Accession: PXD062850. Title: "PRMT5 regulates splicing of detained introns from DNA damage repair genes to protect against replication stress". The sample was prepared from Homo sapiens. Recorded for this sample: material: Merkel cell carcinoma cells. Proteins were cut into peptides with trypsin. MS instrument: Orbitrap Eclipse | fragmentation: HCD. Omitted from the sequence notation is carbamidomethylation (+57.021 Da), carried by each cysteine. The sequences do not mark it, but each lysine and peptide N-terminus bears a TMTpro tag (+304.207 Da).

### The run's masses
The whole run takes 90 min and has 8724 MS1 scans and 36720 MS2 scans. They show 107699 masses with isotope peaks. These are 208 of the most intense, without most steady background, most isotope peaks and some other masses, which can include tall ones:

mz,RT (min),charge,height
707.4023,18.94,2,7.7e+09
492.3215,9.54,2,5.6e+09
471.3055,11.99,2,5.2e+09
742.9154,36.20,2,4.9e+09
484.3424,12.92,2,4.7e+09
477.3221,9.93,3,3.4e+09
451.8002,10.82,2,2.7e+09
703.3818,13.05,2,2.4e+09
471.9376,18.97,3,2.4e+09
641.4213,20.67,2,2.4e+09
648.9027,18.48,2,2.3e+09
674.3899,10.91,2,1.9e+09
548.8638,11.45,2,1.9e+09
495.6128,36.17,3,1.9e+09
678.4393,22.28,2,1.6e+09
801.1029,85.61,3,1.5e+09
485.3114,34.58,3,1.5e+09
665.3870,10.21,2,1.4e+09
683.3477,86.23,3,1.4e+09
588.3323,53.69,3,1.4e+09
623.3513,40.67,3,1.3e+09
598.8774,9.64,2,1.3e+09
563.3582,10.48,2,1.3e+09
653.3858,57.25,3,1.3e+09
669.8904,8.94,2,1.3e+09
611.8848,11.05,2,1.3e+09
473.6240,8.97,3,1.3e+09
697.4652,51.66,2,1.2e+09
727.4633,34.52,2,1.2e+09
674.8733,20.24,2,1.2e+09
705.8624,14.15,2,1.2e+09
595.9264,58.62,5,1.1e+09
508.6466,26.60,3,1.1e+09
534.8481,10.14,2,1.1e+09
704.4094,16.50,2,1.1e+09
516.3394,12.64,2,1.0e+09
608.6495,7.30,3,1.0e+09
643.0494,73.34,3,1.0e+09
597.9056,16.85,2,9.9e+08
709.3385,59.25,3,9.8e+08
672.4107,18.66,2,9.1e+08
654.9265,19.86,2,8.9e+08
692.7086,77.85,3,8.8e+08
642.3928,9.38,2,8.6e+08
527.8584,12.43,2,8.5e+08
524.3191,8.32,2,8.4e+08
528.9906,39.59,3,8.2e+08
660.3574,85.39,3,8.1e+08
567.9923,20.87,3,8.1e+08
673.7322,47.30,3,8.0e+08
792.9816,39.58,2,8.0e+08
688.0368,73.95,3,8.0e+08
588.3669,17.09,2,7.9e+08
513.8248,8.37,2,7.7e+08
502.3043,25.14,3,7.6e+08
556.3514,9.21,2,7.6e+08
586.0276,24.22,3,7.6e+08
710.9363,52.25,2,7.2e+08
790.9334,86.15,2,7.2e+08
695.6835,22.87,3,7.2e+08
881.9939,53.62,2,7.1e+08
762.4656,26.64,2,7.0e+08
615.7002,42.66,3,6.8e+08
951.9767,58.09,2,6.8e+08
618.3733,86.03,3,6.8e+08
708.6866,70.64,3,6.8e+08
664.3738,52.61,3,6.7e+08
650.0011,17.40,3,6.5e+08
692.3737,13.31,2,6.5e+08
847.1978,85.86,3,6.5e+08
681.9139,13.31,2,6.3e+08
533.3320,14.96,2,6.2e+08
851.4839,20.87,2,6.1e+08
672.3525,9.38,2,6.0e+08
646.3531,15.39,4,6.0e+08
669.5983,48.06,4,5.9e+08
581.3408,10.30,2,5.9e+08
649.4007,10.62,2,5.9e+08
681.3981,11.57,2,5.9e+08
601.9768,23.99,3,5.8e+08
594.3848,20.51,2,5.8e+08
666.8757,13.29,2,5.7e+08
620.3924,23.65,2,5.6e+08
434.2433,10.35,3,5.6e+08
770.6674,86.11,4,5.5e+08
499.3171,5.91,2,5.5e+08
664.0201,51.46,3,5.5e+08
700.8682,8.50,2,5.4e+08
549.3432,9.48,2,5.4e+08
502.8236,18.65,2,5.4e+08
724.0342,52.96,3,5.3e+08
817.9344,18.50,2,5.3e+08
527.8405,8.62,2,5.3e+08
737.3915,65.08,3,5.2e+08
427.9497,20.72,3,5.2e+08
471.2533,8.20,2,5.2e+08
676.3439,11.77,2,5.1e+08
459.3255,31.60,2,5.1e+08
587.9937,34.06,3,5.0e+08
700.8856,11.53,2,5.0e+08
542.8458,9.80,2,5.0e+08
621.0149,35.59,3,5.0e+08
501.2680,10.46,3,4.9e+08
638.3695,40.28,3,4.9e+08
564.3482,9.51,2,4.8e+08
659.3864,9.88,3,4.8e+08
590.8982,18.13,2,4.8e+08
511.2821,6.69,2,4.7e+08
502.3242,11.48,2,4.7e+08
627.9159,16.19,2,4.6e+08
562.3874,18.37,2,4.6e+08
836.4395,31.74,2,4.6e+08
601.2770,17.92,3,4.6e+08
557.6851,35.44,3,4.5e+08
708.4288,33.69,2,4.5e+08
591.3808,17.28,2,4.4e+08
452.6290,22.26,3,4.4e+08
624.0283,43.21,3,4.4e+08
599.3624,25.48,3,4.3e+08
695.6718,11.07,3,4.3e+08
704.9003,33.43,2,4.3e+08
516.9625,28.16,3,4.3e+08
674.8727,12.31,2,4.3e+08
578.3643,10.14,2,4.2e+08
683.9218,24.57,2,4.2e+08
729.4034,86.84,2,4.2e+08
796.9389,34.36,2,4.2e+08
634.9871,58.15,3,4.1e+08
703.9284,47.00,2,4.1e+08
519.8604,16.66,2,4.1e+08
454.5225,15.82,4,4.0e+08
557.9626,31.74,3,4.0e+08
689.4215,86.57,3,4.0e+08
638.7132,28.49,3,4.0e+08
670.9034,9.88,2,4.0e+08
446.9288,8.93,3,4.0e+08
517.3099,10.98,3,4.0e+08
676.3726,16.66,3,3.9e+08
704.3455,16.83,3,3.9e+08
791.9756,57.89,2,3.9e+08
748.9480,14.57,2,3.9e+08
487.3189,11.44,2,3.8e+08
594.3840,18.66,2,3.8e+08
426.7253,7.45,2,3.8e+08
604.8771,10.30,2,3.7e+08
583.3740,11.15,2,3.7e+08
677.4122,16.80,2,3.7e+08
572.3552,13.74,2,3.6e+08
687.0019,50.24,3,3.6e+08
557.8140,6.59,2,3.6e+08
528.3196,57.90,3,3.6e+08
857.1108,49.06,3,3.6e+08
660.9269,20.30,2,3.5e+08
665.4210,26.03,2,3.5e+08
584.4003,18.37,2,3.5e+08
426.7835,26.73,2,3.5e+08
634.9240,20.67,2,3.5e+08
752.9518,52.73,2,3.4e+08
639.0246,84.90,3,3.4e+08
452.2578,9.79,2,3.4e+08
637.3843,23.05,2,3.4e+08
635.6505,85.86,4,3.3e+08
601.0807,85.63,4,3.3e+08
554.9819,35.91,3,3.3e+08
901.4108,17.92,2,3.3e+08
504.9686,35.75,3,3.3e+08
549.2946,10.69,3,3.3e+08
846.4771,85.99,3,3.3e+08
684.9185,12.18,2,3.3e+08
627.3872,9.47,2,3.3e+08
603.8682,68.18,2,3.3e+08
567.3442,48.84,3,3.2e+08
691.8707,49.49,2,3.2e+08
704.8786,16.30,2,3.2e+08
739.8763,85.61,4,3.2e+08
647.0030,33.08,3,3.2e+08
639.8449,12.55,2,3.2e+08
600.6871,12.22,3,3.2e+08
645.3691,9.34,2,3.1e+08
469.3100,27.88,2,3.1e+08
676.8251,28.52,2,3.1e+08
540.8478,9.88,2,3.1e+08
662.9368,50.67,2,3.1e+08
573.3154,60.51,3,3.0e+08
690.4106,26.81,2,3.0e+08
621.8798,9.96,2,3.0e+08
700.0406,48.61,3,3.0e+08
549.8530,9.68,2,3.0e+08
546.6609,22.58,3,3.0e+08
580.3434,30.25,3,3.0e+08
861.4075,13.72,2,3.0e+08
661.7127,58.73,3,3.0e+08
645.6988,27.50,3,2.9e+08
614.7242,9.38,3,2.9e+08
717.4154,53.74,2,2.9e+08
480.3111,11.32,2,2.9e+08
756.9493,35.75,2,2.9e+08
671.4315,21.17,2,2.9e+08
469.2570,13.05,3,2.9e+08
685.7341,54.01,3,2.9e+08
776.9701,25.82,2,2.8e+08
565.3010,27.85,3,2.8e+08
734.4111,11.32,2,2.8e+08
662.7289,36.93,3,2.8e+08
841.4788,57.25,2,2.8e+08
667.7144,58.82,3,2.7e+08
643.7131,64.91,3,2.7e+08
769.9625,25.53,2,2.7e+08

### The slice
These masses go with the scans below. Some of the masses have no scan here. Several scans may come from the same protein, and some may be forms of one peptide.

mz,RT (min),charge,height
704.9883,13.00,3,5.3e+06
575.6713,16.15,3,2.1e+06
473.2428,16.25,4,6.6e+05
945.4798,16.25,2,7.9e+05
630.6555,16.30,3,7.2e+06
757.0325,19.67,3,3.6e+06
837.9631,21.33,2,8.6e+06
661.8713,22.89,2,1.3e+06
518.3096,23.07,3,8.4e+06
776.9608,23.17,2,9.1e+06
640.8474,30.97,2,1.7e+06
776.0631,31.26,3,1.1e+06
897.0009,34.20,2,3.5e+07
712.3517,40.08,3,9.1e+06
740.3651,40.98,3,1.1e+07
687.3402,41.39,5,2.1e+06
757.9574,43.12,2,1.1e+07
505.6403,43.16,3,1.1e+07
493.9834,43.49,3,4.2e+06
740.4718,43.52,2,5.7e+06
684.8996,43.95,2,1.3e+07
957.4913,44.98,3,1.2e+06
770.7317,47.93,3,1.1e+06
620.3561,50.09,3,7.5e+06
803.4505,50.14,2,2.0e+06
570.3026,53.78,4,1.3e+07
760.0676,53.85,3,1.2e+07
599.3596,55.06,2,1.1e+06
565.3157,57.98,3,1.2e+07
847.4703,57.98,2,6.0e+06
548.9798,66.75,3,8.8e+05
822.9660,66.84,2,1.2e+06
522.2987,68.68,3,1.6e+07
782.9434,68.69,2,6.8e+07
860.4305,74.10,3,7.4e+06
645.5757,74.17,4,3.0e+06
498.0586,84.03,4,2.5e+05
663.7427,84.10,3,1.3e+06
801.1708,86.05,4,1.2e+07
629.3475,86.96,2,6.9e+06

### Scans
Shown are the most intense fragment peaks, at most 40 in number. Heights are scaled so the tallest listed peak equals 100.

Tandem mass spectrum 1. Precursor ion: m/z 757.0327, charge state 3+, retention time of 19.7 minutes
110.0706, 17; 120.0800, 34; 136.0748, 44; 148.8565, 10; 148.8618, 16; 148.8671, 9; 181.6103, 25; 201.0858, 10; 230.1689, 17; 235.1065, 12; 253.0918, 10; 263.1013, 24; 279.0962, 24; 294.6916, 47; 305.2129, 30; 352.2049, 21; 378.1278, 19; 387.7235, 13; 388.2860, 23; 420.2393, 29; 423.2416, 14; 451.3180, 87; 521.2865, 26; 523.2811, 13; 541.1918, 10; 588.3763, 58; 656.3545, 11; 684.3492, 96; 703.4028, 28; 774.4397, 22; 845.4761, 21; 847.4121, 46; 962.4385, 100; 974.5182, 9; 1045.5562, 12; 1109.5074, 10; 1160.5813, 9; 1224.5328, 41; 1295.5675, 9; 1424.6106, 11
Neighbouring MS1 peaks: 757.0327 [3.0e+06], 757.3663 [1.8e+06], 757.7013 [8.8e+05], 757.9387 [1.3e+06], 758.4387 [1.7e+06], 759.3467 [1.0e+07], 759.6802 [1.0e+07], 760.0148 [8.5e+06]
Identified fragments:
110.0706,Imm-H
120.0800,Imm-F
136.0748,Imm-Y
201.0858,AE internal
235.1065,DF-CO internal
253.0918,DH internal
263.1013,DF internal
279.0962,YD internal
294.6916,y(2) 2+
305.2129,intact tag
352.2049,y(3) 2+
378.1278,DFD internal
387.7235,y(4) 2+
420.2393,b(1)
423.2416,y(5) 2+
451.3180,y(1)
521.2865,b(2)
523.2811,y(7) 2+
541.1918,YDFD internal
588.3763,y(2)
656.3545,a(3)
684.3492,b(3)
703.4028,y(3)
774.4397,y(4)
845.4761,y(5)
847.4121,b(4)
962.4385,b(5)
974.5182,y(6)
1045.5562,y(7)
1109.5074,b(6)
1160.5813,y(8)
1224.5328,b(7)
1295.5675,b(8)
1424.6106,b(9)
Best candidate: DTYYDFDAEAADHK [0.99]

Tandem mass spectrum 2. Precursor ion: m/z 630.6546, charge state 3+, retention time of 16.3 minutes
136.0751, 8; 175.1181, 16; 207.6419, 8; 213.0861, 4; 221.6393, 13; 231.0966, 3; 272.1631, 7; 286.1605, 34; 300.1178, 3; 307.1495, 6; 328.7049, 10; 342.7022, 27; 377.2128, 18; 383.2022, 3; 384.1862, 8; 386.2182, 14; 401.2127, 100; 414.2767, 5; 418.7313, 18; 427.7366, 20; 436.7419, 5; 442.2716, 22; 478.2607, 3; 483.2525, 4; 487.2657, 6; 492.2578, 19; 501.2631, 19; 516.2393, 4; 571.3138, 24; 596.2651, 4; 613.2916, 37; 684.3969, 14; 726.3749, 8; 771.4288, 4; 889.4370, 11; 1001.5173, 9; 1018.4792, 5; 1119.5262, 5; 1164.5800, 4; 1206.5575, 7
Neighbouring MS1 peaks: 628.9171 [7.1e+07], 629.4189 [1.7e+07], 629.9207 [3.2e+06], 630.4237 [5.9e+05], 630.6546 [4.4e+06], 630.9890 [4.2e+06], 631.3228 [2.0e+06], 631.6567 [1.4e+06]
Identified fragments:
136.0751,Imm-Y
175.1181,y(1)
213.0861,PD internal
221.6393,b(1) 2+
231.0966,TE internal
286.1605,b(2) 2+
307.1495,y(5) 2+
342.7022,b(3) 2+
377.2128,b(4)-H2O 2+
383.2022,y(3)-H2O
384.1862,y(3)-NH3
386.2182,b(4) 2+
401.2127,y(3)
414.2767,a(1)
427.7366,b(5)-H2O 2+
436.7419,b(5) 2+
442.2716,b(1)
492.2578,b(6)-H2O 2+
501.2631,b(6) 2+
516.2393,y(4)
571.3138,b(2)
596.2651,y(5)-NH3
613.2916,y(5)
684.3969,b(3)
726.3749,y(6)
771.4288,b(4)
889.4370,y(7)
1001.5173,b(6)
1018.4792,y(8)
1119.5262,y(9)
1164.5800,b(7)
1206.5575,y(10)
Best candidate: HELSTEYIPDPER [0.99]

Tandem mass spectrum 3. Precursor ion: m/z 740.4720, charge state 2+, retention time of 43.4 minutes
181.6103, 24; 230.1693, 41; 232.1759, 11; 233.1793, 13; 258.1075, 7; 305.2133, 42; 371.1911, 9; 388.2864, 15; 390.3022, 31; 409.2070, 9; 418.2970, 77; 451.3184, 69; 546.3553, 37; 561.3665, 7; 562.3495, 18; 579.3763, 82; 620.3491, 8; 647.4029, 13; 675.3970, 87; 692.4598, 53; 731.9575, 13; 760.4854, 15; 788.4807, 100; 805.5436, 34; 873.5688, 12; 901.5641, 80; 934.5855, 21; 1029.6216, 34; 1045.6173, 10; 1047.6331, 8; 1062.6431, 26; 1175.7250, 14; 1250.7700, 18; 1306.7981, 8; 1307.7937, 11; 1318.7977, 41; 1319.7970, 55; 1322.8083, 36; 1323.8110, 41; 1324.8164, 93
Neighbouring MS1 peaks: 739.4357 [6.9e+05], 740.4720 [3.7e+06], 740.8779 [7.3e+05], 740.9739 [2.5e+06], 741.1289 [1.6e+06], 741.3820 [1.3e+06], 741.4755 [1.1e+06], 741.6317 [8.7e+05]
Identified fragments:
258.1075,QE internal
305.2133,intact tag
371.1911,QEL internal
390.3022,a(1)
418.2970,b(1)
451.3184,y(1)
546.3553,b(2)
561.3665,y(2)-H2O
562.3495,y(2)-NH3
579.3763,y(2)
647.4029,a(3)
675.3970,b(3)
692.4598,y(3)
731.9575,prec-NH3 2+
760.4854,a(4)
788.4807,b(4)
805.5436,y(4)
873.5688,a(5)
901.5641,b(5)
934.5855,y(5)
1029.6216,b(6)
1045.6173,y(6)-NH3
1062.6431,y(6)
Best candidate: LQELIQK [0.99]

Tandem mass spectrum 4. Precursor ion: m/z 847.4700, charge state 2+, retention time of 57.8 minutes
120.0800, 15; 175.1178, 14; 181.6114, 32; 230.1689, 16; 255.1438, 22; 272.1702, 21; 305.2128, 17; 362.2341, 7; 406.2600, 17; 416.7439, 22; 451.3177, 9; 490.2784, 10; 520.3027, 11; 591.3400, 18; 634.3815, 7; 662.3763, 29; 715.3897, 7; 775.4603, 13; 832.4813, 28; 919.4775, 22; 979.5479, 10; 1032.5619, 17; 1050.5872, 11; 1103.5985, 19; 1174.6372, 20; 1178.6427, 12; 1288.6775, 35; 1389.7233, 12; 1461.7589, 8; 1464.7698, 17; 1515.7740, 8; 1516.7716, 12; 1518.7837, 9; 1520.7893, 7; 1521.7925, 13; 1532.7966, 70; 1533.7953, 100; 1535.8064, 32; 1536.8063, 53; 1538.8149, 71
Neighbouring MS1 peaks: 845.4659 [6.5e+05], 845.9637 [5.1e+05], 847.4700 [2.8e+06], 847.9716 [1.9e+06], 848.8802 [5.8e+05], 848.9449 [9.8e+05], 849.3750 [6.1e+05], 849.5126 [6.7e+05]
Identified fragments:
120.0800,Imm-F
175.1178,y(1)
255.1438,y(2)-NH3
272.1702,y(2)
305.2128,intact tag
406.2600,b(1)
520.3027,b(2)
591.3400,b(3)
634.3815,a(4)
662.3763,b(4)
715.3897,y(6)
775.4603,b(5)
832.4813,b(6)
919.4775,y(8)
979.5479,b(7)
1032.5619,y(9)
1050.5872,b(8)
1103.5985,y(10)
1174.6372,y(11)
1178.6427,b(9)
1288.6775,y(12)
Best candidate: TNAALGFAQMLPR [0.99]

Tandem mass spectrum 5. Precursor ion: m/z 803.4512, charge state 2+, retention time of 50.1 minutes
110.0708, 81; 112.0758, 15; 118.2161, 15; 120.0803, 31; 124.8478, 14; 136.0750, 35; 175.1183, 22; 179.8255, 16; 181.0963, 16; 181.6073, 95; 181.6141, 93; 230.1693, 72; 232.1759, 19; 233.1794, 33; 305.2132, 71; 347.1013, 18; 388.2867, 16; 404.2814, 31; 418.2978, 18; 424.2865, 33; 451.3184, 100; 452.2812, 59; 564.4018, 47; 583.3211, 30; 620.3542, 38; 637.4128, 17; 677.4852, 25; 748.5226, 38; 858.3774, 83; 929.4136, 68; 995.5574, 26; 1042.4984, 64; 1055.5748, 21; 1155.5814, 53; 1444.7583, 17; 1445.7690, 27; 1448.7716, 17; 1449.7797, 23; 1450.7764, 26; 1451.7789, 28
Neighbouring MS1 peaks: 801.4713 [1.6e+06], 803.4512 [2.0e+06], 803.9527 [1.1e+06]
Identified fragments:
120.0803,Imm-F
305.2132,intact tag
347.1013,CDA internal
424.2865,a(1)
451.3184,y(1)
452.2812,b(1)
564.4018,y(2)
583.3211,b(2)
677.4852,y(3)
748.5226,y(4)
858.3774,b(4)
929.4136,b(5)
1042.4984,b(6)
1155.5814,b(7)
Best candidate: FMCDALIK [0.99]

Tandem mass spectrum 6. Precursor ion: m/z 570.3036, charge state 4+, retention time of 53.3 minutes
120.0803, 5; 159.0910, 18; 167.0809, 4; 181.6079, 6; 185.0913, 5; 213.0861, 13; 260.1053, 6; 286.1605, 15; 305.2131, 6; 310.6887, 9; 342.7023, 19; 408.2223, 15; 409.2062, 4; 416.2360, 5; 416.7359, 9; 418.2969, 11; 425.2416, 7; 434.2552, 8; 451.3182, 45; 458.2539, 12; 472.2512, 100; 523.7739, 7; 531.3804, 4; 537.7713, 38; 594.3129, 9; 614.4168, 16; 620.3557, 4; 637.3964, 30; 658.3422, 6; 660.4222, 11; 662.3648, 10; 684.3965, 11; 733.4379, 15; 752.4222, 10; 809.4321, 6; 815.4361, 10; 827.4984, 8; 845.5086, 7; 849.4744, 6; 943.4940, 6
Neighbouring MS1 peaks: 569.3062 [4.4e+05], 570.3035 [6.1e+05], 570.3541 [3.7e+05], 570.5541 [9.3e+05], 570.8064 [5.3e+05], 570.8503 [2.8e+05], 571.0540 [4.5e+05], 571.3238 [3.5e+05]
Identified fragments:
159.0910,Imm-W
185.0913,PD-CO internal
213.0861,PD internal
260.1053,MQ internal
286.1605,b(2) 2+
305.2131,intact tag
310.6887,y(2)-NH3 2+
342.7023,b(3) 2+
408.2223,b(4) 2+
416.2360,y(4)-H2O 2+
425.2416,y(4) 2+
434.2552,b(1)
451.3182,y(1)
472.2512,b(5) 2+
537.7713,b(6) 2+
594.3129,b(7) 2+
637.3964,y(2)
658.3422,b(8) 2+
684.3965,b(3)
752.4222,y(3)
815.4361,b(4)
849.4744,y(4)
943.4940,b(5)
Best candidate: EHIMQMLQNPDWK [0.99]

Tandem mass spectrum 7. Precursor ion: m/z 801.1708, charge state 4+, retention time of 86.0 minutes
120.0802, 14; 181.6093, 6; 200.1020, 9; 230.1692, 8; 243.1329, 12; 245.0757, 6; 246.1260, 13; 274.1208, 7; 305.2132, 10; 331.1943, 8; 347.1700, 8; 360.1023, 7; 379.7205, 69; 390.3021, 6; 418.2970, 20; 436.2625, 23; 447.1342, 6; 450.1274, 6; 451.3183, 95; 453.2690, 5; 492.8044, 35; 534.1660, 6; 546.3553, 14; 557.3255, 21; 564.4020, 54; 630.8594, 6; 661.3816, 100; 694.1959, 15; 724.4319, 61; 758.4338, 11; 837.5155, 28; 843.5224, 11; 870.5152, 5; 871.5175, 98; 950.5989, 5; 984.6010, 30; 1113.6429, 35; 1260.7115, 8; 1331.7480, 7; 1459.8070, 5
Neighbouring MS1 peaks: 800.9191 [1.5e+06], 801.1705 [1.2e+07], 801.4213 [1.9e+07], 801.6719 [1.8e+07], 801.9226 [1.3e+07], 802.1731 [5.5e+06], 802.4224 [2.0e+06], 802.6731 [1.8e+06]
Identified fragments:
120.0802,Imm-F
200.1020,AQ internal
243.1329,IE internal
245.0757,DE internal
246.1260,LC-CO internal
274.1208,LC internal
305.2132,intact tag
347.1700,FAQ internal
360.1023,DED internal
390.3021,a(1)
418.2970,b(1)
447.1342,SDED internal
450.1274,CSSD internal
451.3183,y(1)
453.2690,PLIE internal
546.3553,b(2)
564.4020,y(2)
661.3816,b(3)
724.4319,y(3)
758.4338,b(4)
837.5155,y(4)
843.5224,a(5)
871.5175,b(5)
950.5989,y(5)
984.6010,b(6)
1113.6429,b(7)
1260.7115,b(8)
1331.7480,b(9)
1459.8070,b(10)
Best candidate: IQDPLIEFAQVCSSDEDILCLK [0.99]

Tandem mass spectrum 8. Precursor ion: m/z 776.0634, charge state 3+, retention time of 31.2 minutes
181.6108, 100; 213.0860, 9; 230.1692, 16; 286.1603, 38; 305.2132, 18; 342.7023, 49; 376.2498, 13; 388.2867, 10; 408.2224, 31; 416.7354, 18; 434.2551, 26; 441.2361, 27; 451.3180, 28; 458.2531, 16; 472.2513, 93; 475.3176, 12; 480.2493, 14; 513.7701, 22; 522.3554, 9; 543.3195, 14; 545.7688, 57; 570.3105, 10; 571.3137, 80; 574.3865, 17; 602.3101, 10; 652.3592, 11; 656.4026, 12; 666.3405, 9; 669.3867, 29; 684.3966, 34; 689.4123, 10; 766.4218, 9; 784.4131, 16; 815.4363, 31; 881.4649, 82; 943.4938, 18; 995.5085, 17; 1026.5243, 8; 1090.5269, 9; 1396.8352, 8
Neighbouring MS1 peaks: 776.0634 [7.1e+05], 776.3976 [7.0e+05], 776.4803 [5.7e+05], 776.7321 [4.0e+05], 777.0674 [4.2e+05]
Against scan 6, the neutral mass is about 47.98 Da heavier. The peaks in common include scan 6's b(2) 2+, b(3), b(3) 2+, b(4), b(4) 2+, b(5), b(5) 2+ and y(1).
Identified fragments:
213.0860,PD internal
286.1603,b(2) 2+
305.2132,intact tag
342.7023,b(3) 2+
408.2224,b(4) 2+
434.2551,b(1)
441.2361,y(4) 2+
451.3180,y(1)
472.2513,b(5) 2+
543.3195,a(2)
545.7688,b(6) 2+
571.3137,b(2)
602.3101,b(7) 2+
652.3592,y(2)-NH3
656.4026,a(3)
666.3405,b(8) 2+
669.3867,y(2)
684.3966,b(3)
784.4131,y(3)
815.4363,b(4)
881.4649,y(4)
943.4938,b(5)
995.5085,y(5)
1090.5269,b(6)
Best candidate: EHIMQM(ox)LQNPDW(diox)K [0.90]

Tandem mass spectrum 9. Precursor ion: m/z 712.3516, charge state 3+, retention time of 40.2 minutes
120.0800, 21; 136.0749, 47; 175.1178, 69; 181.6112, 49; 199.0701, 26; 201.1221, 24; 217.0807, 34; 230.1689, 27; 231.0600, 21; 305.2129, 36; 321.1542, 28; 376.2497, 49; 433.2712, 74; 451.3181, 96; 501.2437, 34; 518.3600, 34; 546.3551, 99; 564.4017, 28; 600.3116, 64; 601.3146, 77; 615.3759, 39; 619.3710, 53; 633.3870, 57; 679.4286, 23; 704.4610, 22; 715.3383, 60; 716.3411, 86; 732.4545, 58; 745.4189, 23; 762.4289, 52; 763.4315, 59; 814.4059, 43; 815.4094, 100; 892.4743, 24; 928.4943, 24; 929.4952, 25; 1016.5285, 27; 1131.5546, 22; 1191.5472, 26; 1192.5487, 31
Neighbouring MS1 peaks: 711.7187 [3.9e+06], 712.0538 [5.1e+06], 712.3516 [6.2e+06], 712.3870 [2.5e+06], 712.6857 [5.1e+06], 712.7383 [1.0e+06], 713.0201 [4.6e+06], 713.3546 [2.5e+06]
Identified fragments:
136.0749,Imm-Y
175.1178,y(1)
199.0701,SE-H2O internal
201.1221,LS internal
217.0807,SE internal
231.0600,DD internal
305.2129,intact tag
321.1542,y(2)-NH3
376.2497,b(1)
433.2712,b(2)
501.2437,y(3)
518.3600,a(3)
546.3551,b(3)
600.3116,y(4)
615.3759,b(4)-H2O
633.3870,b(4)
715.3383,y(5)
762.4289,b(5)
814.4059,y(6)
Best candidate: AGLSEEDDSLVDVYYR [0.99]

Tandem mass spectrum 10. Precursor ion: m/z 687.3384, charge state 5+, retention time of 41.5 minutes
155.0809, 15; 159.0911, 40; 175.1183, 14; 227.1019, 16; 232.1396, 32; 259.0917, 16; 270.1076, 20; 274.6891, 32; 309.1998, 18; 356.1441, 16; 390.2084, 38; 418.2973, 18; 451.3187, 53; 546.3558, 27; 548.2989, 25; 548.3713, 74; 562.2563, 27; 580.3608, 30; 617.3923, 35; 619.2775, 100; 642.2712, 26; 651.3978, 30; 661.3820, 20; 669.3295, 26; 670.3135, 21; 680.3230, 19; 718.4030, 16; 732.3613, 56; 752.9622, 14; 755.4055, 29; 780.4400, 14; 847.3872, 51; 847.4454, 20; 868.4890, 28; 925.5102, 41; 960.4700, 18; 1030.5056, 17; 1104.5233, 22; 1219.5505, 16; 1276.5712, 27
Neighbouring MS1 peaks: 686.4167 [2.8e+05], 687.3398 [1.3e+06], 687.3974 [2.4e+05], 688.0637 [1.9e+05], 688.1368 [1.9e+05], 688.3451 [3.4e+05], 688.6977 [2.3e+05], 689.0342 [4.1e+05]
Identified fragments:
159.0911,Imm-W
274.6891,y(2) 2+
356.1441,EEP internal
451.3187,y(1)
548.2989,b(2)
548.3713,y(2)
661.3820,b(3)
718.4030,b(4)
847.4454,b(5)
Best candidate: QDLGEEETEETQQPPLGGEEPTWPK [0.90]

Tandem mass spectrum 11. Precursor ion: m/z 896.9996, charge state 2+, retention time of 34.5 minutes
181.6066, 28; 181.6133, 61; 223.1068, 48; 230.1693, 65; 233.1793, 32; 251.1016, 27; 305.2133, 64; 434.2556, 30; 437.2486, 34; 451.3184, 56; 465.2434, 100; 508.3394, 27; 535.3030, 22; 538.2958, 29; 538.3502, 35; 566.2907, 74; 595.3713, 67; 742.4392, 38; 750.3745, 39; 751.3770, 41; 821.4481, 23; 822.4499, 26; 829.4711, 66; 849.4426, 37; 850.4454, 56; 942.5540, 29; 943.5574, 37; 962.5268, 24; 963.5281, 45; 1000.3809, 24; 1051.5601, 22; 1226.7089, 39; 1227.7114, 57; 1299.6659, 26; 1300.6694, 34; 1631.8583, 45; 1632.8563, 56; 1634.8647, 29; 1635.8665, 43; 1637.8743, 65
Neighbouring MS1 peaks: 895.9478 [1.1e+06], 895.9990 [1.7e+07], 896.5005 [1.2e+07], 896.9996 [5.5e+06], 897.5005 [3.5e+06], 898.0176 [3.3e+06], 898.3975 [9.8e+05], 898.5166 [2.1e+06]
Identified fragments:
305.2133,intact tag
434.2556,b(1)
451.3184,y(1)
508.3394,y(2)
535.3030,b(2)
Best candidate: ETPETFYIGK [0.90]

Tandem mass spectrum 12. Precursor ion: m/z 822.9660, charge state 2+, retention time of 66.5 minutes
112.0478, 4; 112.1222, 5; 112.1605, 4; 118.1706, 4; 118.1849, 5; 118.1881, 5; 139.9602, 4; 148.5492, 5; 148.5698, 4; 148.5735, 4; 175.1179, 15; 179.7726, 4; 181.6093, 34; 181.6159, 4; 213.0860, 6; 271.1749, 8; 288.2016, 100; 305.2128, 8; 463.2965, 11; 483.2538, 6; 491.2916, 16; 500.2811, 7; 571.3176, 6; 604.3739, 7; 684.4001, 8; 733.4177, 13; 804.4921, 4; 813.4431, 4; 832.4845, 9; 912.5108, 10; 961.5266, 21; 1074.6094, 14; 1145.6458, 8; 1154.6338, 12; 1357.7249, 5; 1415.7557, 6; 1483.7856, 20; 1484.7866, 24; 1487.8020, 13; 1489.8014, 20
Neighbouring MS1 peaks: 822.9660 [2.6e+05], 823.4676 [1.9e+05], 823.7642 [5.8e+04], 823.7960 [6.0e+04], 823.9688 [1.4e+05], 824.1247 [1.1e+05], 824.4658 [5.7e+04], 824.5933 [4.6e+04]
Identified fragments:
175.1179,y(1)
213.0860,PD internal
271.1749,y(2)-NH3
288.2016,y(2)
305.2128,intact tag
463.2965,a(1)
483.2538,y(4)-NH3
491.2916,b(1)
500.2811,y(4)
571.3176,y(5)
604.3739,b(2)
684.4001,y(6)
733.4177,b(3)
804.4921,a(4)
813.4431,y(7)
832.4845,b(4)
912.5108,y(8)
961.5266,b(5)
1074.6094,b(6)
1145.6458,b(7)
1154.6338,y(10)
1357.7249,b(9)
Best candidate: WLEVEIAPDIR [0.99]

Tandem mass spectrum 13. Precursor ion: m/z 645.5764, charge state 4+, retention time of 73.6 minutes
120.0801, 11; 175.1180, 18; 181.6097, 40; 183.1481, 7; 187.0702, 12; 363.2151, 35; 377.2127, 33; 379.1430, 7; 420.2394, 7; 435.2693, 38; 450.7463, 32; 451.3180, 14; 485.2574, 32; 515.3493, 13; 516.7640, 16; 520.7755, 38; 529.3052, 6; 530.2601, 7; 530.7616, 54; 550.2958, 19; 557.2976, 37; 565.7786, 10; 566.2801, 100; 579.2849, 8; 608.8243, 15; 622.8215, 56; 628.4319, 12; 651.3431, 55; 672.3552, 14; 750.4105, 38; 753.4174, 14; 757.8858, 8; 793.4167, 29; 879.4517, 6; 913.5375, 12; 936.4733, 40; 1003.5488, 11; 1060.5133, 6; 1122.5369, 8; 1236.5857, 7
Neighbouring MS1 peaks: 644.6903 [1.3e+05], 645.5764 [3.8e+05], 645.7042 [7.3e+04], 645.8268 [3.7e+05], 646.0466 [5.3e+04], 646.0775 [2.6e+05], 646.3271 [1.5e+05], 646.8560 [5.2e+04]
Identified fragments:
120.0801,Imm-F
175.1180,y(1)
187.0702,GE internal
377.2127,b(4) 2+
379.1430,FCA internal
420.2394,b(1)
435.2693,y(3)
450.7463,b(5) 2+
529.3052,a(2)
530.7616,b(6) 2+
550.2958,y(4)
557.2976,b(2)
566.2801,b(7) 2+
622.8215,b(8) 2+
651.3431,y(5)
672.3552,b(9) 2+
750.4105,y(6)
753.4174,b(4)
757.8858,b(11) 2+
879.4517,y(7)
936.4733,y(8)
1060.5133,b(6)
1122.5369,y(10)
1236.5857,y(11)
Best candidate: DHPVFCALVNGEGEVTDFLR [0.99]

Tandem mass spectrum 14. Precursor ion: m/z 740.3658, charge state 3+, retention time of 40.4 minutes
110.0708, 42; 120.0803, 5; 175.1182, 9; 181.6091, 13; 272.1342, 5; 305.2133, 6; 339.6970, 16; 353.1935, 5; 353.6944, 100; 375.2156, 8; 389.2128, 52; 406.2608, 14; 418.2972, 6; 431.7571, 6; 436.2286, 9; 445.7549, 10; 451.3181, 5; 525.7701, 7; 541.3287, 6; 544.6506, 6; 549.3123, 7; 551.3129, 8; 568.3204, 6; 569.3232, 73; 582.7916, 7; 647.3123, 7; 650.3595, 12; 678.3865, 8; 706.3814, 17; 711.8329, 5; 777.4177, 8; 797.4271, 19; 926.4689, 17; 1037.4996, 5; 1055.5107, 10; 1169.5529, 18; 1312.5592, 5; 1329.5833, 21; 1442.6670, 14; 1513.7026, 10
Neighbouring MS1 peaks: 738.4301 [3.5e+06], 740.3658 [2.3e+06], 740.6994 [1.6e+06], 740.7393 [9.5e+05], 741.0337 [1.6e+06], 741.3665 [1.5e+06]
Identified fragments:
110.0708,Imm-H
120.0803,Imm-F
175.1182,y(1)
272.1342,y(2)-NH3
305.2133,intact tag
353.6944,b(3) 2+
389.2128,b(4) 2+
406.2608,b(1)
436.2286,y(3)
445.7549,b(5) 2+
525.7701,b(6) 2+
541.3287,a(2)
549.3123,y(4)
551.3129,b(2)-H2O
569.3232,b(2)
582.7916,b(7) 2+
647.3123,b(8) 2+
650.3595,y(5)
678.3865,a(3)
706.3814,b(3)
711.8329,b(9) 2+
777.4177,b(4)
797.4271,y(6)
926.4689,y(7)
1037.4996,y(8)-H2O
1055.5107,y(8)
1169.5529,y(9)
1312.5592,y(10)-NH3
1329.5833,y(10)
1442.6670,y(11)
1513.7026,y(12)
Best candidate: TYHALCNEEFTIFNR [0.99]

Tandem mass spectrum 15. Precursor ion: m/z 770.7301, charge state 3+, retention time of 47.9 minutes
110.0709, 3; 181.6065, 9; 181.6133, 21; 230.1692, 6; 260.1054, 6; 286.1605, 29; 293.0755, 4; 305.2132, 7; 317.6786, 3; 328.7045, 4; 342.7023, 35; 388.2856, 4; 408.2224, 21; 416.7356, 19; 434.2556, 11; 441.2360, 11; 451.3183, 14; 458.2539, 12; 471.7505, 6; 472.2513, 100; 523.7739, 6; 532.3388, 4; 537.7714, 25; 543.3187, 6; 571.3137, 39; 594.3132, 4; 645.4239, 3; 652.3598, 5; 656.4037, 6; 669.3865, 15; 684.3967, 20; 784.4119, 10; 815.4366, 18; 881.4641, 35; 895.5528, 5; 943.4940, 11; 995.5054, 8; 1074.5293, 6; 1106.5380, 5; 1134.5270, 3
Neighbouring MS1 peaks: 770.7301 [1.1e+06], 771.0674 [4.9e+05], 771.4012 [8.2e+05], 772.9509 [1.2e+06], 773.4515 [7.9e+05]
Compared with scan 8, this peptide measures about 16.00 Da lighter. Recurring here: scan 8's b(5), b(5) 2+, y(1), y(2), y(3), y(4), y(4) 2+ and y(5). Shifted by that mass, divided by the ion's charge: that scan's b(6) to 1074.5293, b(6) 2+ to 537.7714, b(7) 2+ to 594.3132.
Identified fragments:
110.0709,Imm-H
260.1054,MQ internal
286.1605,b(2) 2+
305.2132,intact tag
342.7023,b(3) 2+
408.2224,b(4) 2+
434.2556,b(1)
441.2360,y(4) 2+
451.3183,y(1)
472.2513,b(5) 2+
537.7714,b(6) 2+
543.3187,a(2)
571.3137,b(2)
594.3132,b(7) 2+
652.3598,y(2)-NH3
656.4037,a(3)
669.3865,y(2)
684.3967,b(3)
784.4119,y(3)
815.4366,b(4)
881.4641,y(4)
943.4940,b(5)
995.5054,y(5)
1074.5293,b(6)
1106.5380,y(6)-NH3
Best candidate: EHIMQMLQNPDW(diox)K [0.90]

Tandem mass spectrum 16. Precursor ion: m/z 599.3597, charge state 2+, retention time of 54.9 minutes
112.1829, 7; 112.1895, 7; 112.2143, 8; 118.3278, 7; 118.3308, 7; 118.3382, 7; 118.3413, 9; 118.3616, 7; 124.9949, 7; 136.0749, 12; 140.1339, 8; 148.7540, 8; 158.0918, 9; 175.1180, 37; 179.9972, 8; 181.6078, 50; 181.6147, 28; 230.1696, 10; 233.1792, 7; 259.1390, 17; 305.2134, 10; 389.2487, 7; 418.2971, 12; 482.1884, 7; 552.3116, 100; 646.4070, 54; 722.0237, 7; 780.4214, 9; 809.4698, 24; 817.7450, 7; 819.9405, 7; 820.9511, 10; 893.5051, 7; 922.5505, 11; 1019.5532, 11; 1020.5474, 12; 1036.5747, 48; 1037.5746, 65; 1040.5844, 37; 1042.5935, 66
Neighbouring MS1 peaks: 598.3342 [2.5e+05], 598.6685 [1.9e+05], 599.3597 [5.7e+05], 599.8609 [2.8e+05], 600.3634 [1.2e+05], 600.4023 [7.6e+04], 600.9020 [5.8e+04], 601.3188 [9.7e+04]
Identified fragments:
136.0749,Imm-Y
158.0918,y(1)-NH3
175.1180,y(1)
259.1390,y(2)-NH3
305.2134,intact tag
389.2487,y(3)
418.2971,b(1)
552.3116,y(4)
646.4070,b(3)
780.4214,y(6)
809.4698,b(4)
922.5505,b(5)
Best candidate: LLDYLTR [0.98]

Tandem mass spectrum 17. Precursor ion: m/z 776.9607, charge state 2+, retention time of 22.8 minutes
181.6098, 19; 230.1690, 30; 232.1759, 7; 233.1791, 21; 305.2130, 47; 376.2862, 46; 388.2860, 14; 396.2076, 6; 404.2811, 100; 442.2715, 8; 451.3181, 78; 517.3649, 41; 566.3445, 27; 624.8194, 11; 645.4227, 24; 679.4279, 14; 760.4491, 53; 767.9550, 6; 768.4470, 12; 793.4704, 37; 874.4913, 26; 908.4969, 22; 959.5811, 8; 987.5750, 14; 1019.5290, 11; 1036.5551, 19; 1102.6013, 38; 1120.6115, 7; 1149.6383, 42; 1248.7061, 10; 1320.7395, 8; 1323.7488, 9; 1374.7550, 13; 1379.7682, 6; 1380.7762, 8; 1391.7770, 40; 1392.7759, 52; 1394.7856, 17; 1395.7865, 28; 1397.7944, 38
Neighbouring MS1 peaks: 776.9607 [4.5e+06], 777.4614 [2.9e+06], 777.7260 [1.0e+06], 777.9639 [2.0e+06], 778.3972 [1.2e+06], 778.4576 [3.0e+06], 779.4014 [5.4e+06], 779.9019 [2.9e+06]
Identified fragments:
305.2130,intact tag
376.2862,a(1)
404.2811,b(1)
451.3181,y(1)
517.3649,b(2)
566.3445,y(2)
645.4227,b(3)
679.4279,y(3)
760.4491,b(4)
767.9550,prec-H2O 2+
768.4470,prec-NH3 2+
793.4704,y(4)
874.4913,b(5)
908.4969,y(5)
959.5811,a(6)
987.5750,b(6)
1019.5290,y(6)-NH3
1036.5551,y(6)
1102.6013,b(7)
1149.6383,y(7)
Best candidate: VLQDNLDK [0.99]

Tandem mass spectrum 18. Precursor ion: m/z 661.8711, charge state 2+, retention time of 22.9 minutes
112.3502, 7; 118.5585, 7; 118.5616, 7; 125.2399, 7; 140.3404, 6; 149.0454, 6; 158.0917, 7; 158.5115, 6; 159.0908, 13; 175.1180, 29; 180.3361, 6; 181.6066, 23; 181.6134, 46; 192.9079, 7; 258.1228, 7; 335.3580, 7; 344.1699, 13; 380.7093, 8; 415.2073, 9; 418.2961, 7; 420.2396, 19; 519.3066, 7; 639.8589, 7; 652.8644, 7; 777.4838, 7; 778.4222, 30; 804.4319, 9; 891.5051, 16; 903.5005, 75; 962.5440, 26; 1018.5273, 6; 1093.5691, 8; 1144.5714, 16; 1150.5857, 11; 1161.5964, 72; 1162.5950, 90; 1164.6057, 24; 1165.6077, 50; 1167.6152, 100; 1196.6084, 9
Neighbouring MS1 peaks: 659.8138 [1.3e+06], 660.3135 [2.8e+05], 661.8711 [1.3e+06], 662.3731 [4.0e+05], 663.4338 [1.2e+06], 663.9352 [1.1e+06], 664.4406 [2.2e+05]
Identified fragments:
158.0917,y(1)-NH3
159.0908,Imm-W
175.1180,y(1)
344.1699,y(2)-NH3
415.2073,y(3)-NH3
420.2396,b(1)
519.3066,b(2)
652.8644,prec-H2O 2+
778.4222,b(5)
804.4319,y(7)
891.5051,b(6)
903.5005,y(8)
962.5440,b(7)
Best candidate: DVTTGIAWR [0.99]

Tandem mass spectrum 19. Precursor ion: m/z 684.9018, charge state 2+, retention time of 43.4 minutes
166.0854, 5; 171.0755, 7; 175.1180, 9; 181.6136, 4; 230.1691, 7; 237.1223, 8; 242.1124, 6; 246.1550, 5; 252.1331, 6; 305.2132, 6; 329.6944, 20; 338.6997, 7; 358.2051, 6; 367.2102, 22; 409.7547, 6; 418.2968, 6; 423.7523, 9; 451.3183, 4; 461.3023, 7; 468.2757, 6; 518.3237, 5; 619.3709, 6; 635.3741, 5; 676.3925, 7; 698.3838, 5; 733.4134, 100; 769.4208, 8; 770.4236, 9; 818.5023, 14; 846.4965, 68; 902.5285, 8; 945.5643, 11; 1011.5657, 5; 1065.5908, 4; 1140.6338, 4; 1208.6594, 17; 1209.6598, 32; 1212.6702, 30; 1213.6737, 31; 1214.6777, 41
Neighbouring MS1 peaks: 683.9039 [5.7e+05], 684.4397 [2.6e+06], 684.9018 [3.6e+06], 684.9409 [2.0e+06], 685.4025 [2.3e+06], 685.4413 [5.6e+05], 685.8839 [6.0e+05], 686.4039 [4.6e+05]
Identified fragments:
175.1180,y(1)
246.1550,y(2)
305.2132,intact tag
468.2757,b(1)
676.3925,prec-NH3 2+
698.3838,b(3)
769.4208,b(4)
Best candidate: YMVALQIAR [0.90]

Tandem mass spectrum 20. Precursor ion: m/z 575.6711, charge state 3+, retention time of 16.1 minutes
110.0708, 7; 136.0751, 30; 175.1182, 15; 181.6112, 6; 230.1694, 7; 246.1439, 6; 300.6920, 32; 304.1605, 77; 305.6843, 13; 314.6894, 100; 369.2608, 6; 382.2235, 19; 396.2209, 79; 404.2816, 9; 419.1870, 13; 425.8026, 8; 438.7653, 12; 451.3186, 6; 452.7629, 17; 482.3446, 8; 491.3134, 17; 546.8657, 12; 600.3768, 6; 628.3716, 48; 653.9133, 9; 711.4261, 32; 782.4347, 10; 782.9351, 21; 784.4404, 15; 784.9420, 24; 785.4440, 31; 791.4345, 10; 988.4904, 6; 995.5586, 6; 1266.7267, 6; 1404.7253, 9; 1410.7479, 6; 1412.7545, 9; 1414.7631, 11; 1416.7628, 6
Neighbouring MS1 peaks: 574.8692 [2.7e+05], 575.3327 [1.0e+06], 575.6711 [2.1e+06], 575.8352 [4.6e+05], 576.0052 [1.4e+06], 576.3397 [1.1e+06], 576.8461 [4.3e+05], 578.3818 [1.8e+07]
Identified fragments:
175.1182,y(1)
304.1605,y(2)
369.2608,b(1) 2+
419.1870,y(3)
425.8026,b(2) 2+
482.3446,b(3) 2+
546.8657,b(4) 2+
653.9133,b(6) 2+
711.4261,b(7) 2+
988.4904,y(8)
Best candidate: KLIEVDDER [0.99]

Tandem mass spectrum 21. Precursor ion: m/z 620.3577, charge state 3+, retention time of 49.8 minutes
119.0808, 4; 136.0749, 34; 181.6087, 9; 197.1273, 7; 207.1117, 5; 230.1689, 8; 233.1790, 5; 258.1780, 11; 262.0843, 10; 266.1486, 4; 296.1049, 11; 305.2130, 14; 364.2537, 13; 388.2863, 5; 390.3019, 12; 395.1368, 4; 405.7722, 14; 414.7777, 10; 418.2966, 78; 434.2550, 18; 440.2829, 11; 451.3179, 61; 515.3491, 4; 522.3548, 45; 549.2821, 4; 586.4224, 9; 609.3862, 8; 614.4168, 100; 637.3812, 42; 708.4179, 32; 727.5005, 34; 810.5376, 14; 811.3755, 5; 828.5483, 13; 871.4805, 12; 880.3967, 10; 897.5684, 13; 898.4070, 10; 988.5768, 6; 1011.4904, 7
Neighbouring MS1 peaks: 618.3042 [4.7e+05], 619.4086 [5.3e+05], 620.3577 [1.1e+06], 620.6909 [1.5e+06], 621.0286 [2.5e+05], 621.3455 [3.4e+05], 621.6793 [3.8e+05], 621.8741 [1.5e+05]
Identified fragments:
136.0749,Imm-Y
197.1273,PV internal
262.0843,TC internal
305.2130,intact tag
390.3019,a(1)
395.1368,CYA internal
418.2966,b(1)
451.3179,y(1)
515.3491,b(2)
522.3548,y(2)
586.4224,a(3)
614.4168,b(3)
637.3812,y(3)
708.4179,y(4)
727.5005,b(4)
810.5376,b(5)-H2O
828.5483,b(5)
871.4805,y(5)
988.5768,b(6)
Best candidate: LPVITCYADAK [0.99]

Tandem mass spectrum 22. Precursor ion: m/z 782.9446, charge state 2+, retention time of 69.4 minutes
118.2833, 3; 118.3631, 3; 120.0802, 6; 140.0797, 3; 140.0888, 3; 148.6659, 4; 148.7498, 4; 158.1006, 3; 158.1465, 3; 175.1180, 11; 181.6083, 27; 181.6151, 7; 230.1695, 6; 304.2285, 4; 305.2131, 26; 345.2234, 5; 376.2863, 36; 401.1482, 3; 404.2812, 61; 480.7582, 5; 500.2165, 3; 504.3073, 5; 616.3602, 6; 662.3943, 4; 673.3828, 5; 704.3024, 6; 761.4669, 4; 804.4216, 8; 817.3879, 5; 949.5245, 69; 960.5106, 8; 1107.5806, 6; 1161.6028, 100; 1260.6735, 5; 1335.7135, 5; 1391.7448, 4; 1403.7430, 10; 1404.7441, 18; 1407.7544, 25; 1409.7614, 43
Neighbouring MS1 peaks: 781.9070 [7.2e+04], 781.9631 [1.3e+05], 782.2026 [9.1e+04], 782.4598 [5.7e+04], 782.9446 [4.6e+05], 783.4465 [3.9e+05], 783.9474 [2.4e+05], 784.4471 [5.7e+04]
Identified fragments:
120.0802,Imm-F
175.1180,y(1)
305.2131,intact tag
345.2234,y(3)
376.2863,a(1)
401.1482,PDGM internal
404.2812,b(1)
500.2165,PDGMV internal
616.3602,b(3)
662.3943,y(6)
673.3828,b(4)
761.4669,y(7)
804.4216,b(5)
949.5245,y(9)
960.5106,b(7)
1107.5806,b(8)
1161.6028,y(11)
Best candidate: VPDGMVGFIIGR [0.99]

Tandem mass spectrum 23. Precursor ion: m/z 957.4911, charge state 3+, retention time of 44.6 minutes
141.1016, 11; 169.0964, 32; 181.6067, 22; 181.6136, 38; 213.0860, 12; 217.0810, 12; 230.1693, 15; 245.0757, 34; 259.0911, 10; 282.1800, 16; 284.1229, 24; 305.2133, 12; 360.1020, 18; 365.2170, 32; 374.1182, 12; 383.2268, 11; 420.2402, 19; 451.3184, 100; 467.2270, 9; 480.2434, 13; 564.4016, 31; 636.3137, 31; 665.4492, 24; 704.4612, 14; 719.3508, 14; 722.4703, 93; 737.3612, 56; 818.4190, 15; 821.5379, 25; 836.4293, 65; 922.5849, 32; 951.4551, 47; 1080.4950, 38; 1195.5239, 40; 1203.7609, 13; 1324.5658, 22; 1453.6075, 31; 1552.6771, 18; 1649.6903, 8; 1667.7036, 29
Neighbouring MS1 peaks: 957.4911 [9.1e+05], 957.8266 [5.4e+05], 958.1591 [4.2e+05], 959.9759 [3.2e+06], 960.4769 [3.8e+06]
Identified fragments:
141.1016,PA-CO internal
169.0964,PA internal
213.0860,DP internal
217.0810,SE internal
245.0757,DE internal
259.0911,EE internal
282.1800,PAL internal
284.1229,DPA internal
305.2133,intact tag
360.1020,DED internal
374.1182,EDE internal
383.2268,PALT internal
420.2402,b(1)
451.3184,y(1)
564.4016,y(2)
636.3137,b(3)
665.4492,y(3)
704.4612,y(4)-H2O
719.3508,b(4)-H2O
722.4703,y(4)
737.3612,b(4)
818.4190,b(5)-H2O
821.5379,y(5)
836.4293,b(5)
922.5849,y(6)
951.4551,b(6)
1080.4950,b(7)
1195.5239,b(8)
1203.7609,y(9)
1324.5658,b(9)
1453.6075,b(10)
1552.6771,b(11)
1649.6903,b(12)-H2O
1667.7036,b(12)
Best candidate: DSETVDEDEEVDPALTVGTIK [0.99]

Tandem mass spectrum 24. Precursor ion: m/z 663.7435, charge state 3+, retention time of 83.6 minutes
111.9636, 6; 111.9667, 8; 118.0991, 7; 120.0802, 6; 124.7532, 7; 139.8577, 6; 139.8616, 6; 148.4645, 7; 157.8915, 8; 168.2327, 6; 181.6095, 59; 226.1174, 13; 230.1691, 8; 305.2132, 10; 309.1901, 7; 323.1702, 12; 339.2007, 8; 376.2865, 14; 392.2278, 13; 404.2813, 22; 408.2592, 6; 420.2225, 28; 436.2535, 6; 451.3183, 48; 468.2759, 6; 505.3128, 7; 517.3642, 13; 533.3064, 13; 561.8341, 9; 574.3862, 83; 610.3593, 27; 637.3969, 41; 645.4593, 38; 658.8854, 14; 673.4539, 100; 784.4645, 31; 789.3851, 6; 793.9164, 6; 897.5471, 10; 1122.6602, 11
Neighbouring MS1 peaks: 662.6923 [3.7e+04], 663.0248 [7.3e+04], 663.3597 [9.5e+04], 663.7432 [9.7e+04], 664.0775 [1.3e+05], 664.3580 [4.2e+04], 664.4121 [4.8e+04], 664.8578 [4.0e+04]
Identified fragments:
120.0802,Imm-F
226.1174,PQ internal
305.2132,intact tag
323.1702,PPQ internal
339.2007,PQI internal
376.2865,a(1)
404.2813,b(1)
420.2225,PPPQ internal
436.2535,PPQI internal
451.3183,y(1)
517.3642,b(2)
533.3064,PPPQI internal
561.8341,y(6) 2+
574.3862,b(3)
610.3593,y(7) 2+
637.3969,y(2)
645.4593,a(4)
658.8854,y(8) 2+
673.4539,b(4)
784.4645,y(3)
897.5471,y(4)
1122.6602,y(6)
Best candidate: VLGVPPPQIFWK [0.99]

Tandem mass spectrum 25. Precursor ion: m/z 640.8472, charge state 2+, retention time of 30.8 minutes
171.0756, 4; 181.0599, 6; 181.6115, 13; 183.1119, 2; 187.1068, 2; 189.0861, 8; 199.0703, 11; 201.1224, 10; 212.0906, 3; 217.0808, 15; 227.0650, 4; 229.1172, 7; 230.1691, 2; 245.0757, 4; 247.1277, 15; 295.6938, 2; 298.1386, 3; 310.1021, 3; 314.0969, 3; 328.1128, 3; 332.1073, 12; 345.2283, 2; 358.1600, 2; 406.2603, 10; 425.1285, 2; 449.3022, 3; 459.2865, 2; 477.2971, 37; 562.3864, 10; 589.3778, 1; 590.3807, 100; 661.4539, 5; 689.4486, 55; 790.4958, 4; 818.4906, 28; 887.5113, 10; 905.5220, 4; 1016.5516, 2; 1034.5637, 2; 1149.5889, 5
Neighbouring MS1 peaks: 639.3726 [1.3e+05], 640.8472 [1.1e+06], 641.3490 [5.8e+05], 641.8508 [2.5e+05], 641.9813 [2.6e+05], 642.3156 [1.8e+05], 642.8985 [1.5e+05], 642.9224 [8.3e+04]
Identified fragments:
189.0861,ES-CO internal
199.0703,ES-H2O internal
217.0808,ES internal
227.0650,ED-H2O internal
229.1172,y(2)-H2O
245.0757,ED internal
247.1277,y(2)
314.0969,SED-H2O internal
332.1073,SED internal
358.1600,y(3)-H2O
406.2603,b(1)
449.3022,a(2)
459.2865,b(2)-H2O
477.2971,b(2)
562.3864,a(3)
590.3807,b(3)
661.4539,a(4)
689.4486,b(4)
790.4958,a(5)
818.4906,b(5)
887.5113,b(6)-H2O
905.5220,b(6)
1016.5516,b(7)-H2O
1034.5637,b(7)
1149.5889,b(8)
Best candidate: TALVESEDL [0.99]

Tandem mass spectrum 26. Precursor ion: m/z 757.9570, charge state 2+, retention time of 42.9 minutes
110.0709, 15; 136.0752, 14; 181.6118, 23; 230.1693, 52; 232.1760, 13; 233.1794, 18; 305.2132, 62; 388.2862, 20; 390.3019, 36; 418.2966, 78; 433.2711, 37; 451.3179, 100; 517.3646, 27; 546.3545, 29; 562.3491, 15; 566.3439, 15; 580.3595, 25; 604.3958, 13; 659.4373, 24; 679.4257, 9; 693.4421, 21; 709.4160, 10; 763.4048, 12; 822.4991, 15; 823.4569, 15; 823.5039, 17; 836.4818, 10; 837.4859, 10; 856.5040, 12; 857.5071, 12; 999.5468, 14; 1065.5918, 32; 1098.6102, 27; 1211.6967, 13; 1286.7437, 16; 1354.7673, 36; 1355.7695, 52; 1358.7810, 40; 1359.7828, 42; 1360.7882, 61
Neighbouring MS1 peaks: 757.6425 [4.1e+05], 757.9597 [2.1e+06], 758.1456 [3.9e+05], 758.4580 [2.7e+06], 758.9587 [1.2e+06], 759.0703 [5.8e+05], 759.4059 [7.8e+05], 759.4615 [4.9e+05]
Identified fragments:
305.2132,intact tag
390.3019,a(1)
418.2966,b(1)
451.3179,y(1)
517.3646,b(2)
566.3439,y(2)
604.3958,b(3)
679.4257,y(3)
836.4818,b(5)
837.4859,b(5) M+1
Best candidate: IVSMTLDK [0.99]

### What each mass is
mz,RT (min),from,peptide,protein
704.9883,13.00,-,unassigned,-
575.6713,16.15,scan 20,KLIEVDDER,RPS6
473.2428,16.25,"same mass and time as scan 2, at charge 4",HELSTEYIPDPER,PDCD11
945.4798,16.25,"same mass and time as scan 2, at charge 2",HELSTEYIPDPER,PDCD11
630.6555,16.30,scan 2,HELSTEYIPDPER,PDCD11
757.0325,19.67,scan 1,DTYYDFDAEAADHK,SUPT6H
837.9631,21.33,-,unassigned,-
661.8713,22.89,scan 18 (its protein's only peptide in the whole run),DVTTGIAWR,WDR24 (rests on one peptide)
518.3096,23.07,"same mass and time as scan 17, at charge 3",VLQDNLDK,SPG7
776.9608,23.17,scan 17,VLQDNLDK,SPG7
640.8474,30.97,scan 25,TALVESEDL,PALLD
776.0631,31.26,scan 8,EHIMQM(ox)LQNPDW(diox)K,IPO5
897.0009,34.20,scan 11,ETPETFYIGK,SUPT6H
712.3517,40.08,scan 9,AGLSEEDDSLVDVYYR,PDCD11
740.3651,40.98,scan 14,TYHALCNEEFTIFNR,STAG2
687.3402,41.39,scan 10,QDLGEEETEETQQPPLGGEEPTWPK,SPG7
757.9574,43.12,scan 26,IVSMTLDK,STAG2 (or a close relative)
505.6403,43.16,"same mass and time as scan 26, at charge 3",IVSMTLDK,STAG2 (or a close relative)
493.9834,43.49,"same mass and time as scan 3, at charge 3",LQELIQK,IPO5
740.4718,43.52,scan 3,LQELIQK,IPO5
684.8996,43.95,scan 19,YMVALQIAR,SUPT6H
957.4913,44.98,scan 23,DSETVDEDEEVDPALTVGTIK,PDCD11
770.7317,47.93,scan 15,EHIMQMLQNPDW(diox)K,IPO5
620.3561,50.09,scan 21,LPVITCYADAK,PDCD11
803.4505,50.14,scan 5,FMCDALIK,IPO5
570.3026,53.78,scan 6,EHIMQMLQNPDWK,IPO5
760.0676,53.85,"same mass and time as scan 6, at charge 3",EHIMQMLQNPDWK,IPO5
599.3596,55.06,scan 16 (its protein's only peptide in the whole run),LLDYLTR,RGL1 (rests on one peptide)
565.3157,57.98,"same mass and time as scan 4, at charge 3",TNAALGFAQMLPR,SPG7
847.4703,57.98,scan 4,TNAALGFAQMLPR,SPG7
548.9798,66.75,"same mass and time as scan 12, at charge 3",WLEVEIAPDIR,PDCD11
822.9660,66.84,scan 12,WLEVEIAPDIR,PDCD11
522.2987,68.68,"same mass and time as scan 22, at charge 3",VPDGMVGFIIGR,FUBP1
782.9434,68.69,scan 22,VPDGMVGFIIGR,FUBP1
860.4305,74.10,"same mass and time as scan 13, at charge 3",DHPVFCALVNGEGEVTDFLR,SUPT6H
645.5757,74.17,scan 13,DHPVFCALVNGEGEVTDFLR,SUPT6H
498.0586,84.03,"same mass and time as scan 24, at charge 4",VLGVPPPQIFWK,PALLD
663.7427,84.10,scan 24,VLGVPPPQIFWK,PALLD
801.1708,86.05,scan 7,IQDPLIEFAQVCSSDEDILCLK,SUPT6H
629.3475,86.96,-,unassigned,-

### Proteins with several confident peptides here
- Scans 1, 7, 11, 13 and 19: 5 peptides of Transcription elongation factor SPT6 (SUPT6H, Q7KZ85). These scans cover residues 590-598, 791-810, 920-941, 1156-1165 and 1298-1311 of its 1726 residues.
- Scans 2, 9, 12, 21 and 23: 5 peptides of Protein RRP5 homolog (PDCD11, Q14690). These scans cover residues 530-540, 572-584, 1009-1029, 1165-1175 and 1490-1505 of its 1871 residues.
- Scans 3, 5, 6, 8 and 15: 3 peptides of Importin-5 (IPO5, O00410). These scans cover residues 361-373, 497-503 and 748-755 of its 1097 residues.
- Scans 4, 10 and 17: 3 peptides of Mitochondrial inner membrane m-AAA protease component paraplegin (SPG7, Q9UQ90). These scans cover residues 600-612, 717-724 and 771-795 of its 795 residues.
- Scans 14 and 26: 2 peptides of Cohesin subunit SA-2 (STAG2, Q8N3U4). These scans cover residues 375-382 and 635-649 of its 1231 residues. 1 of the peptides could also come from a close relative.
- Scans 24 and 25: 2 peptides of Palladin (PALLD, Q8WX93). These scans cover residues 1257-1268 and 1375-1383 of its 1383 residues.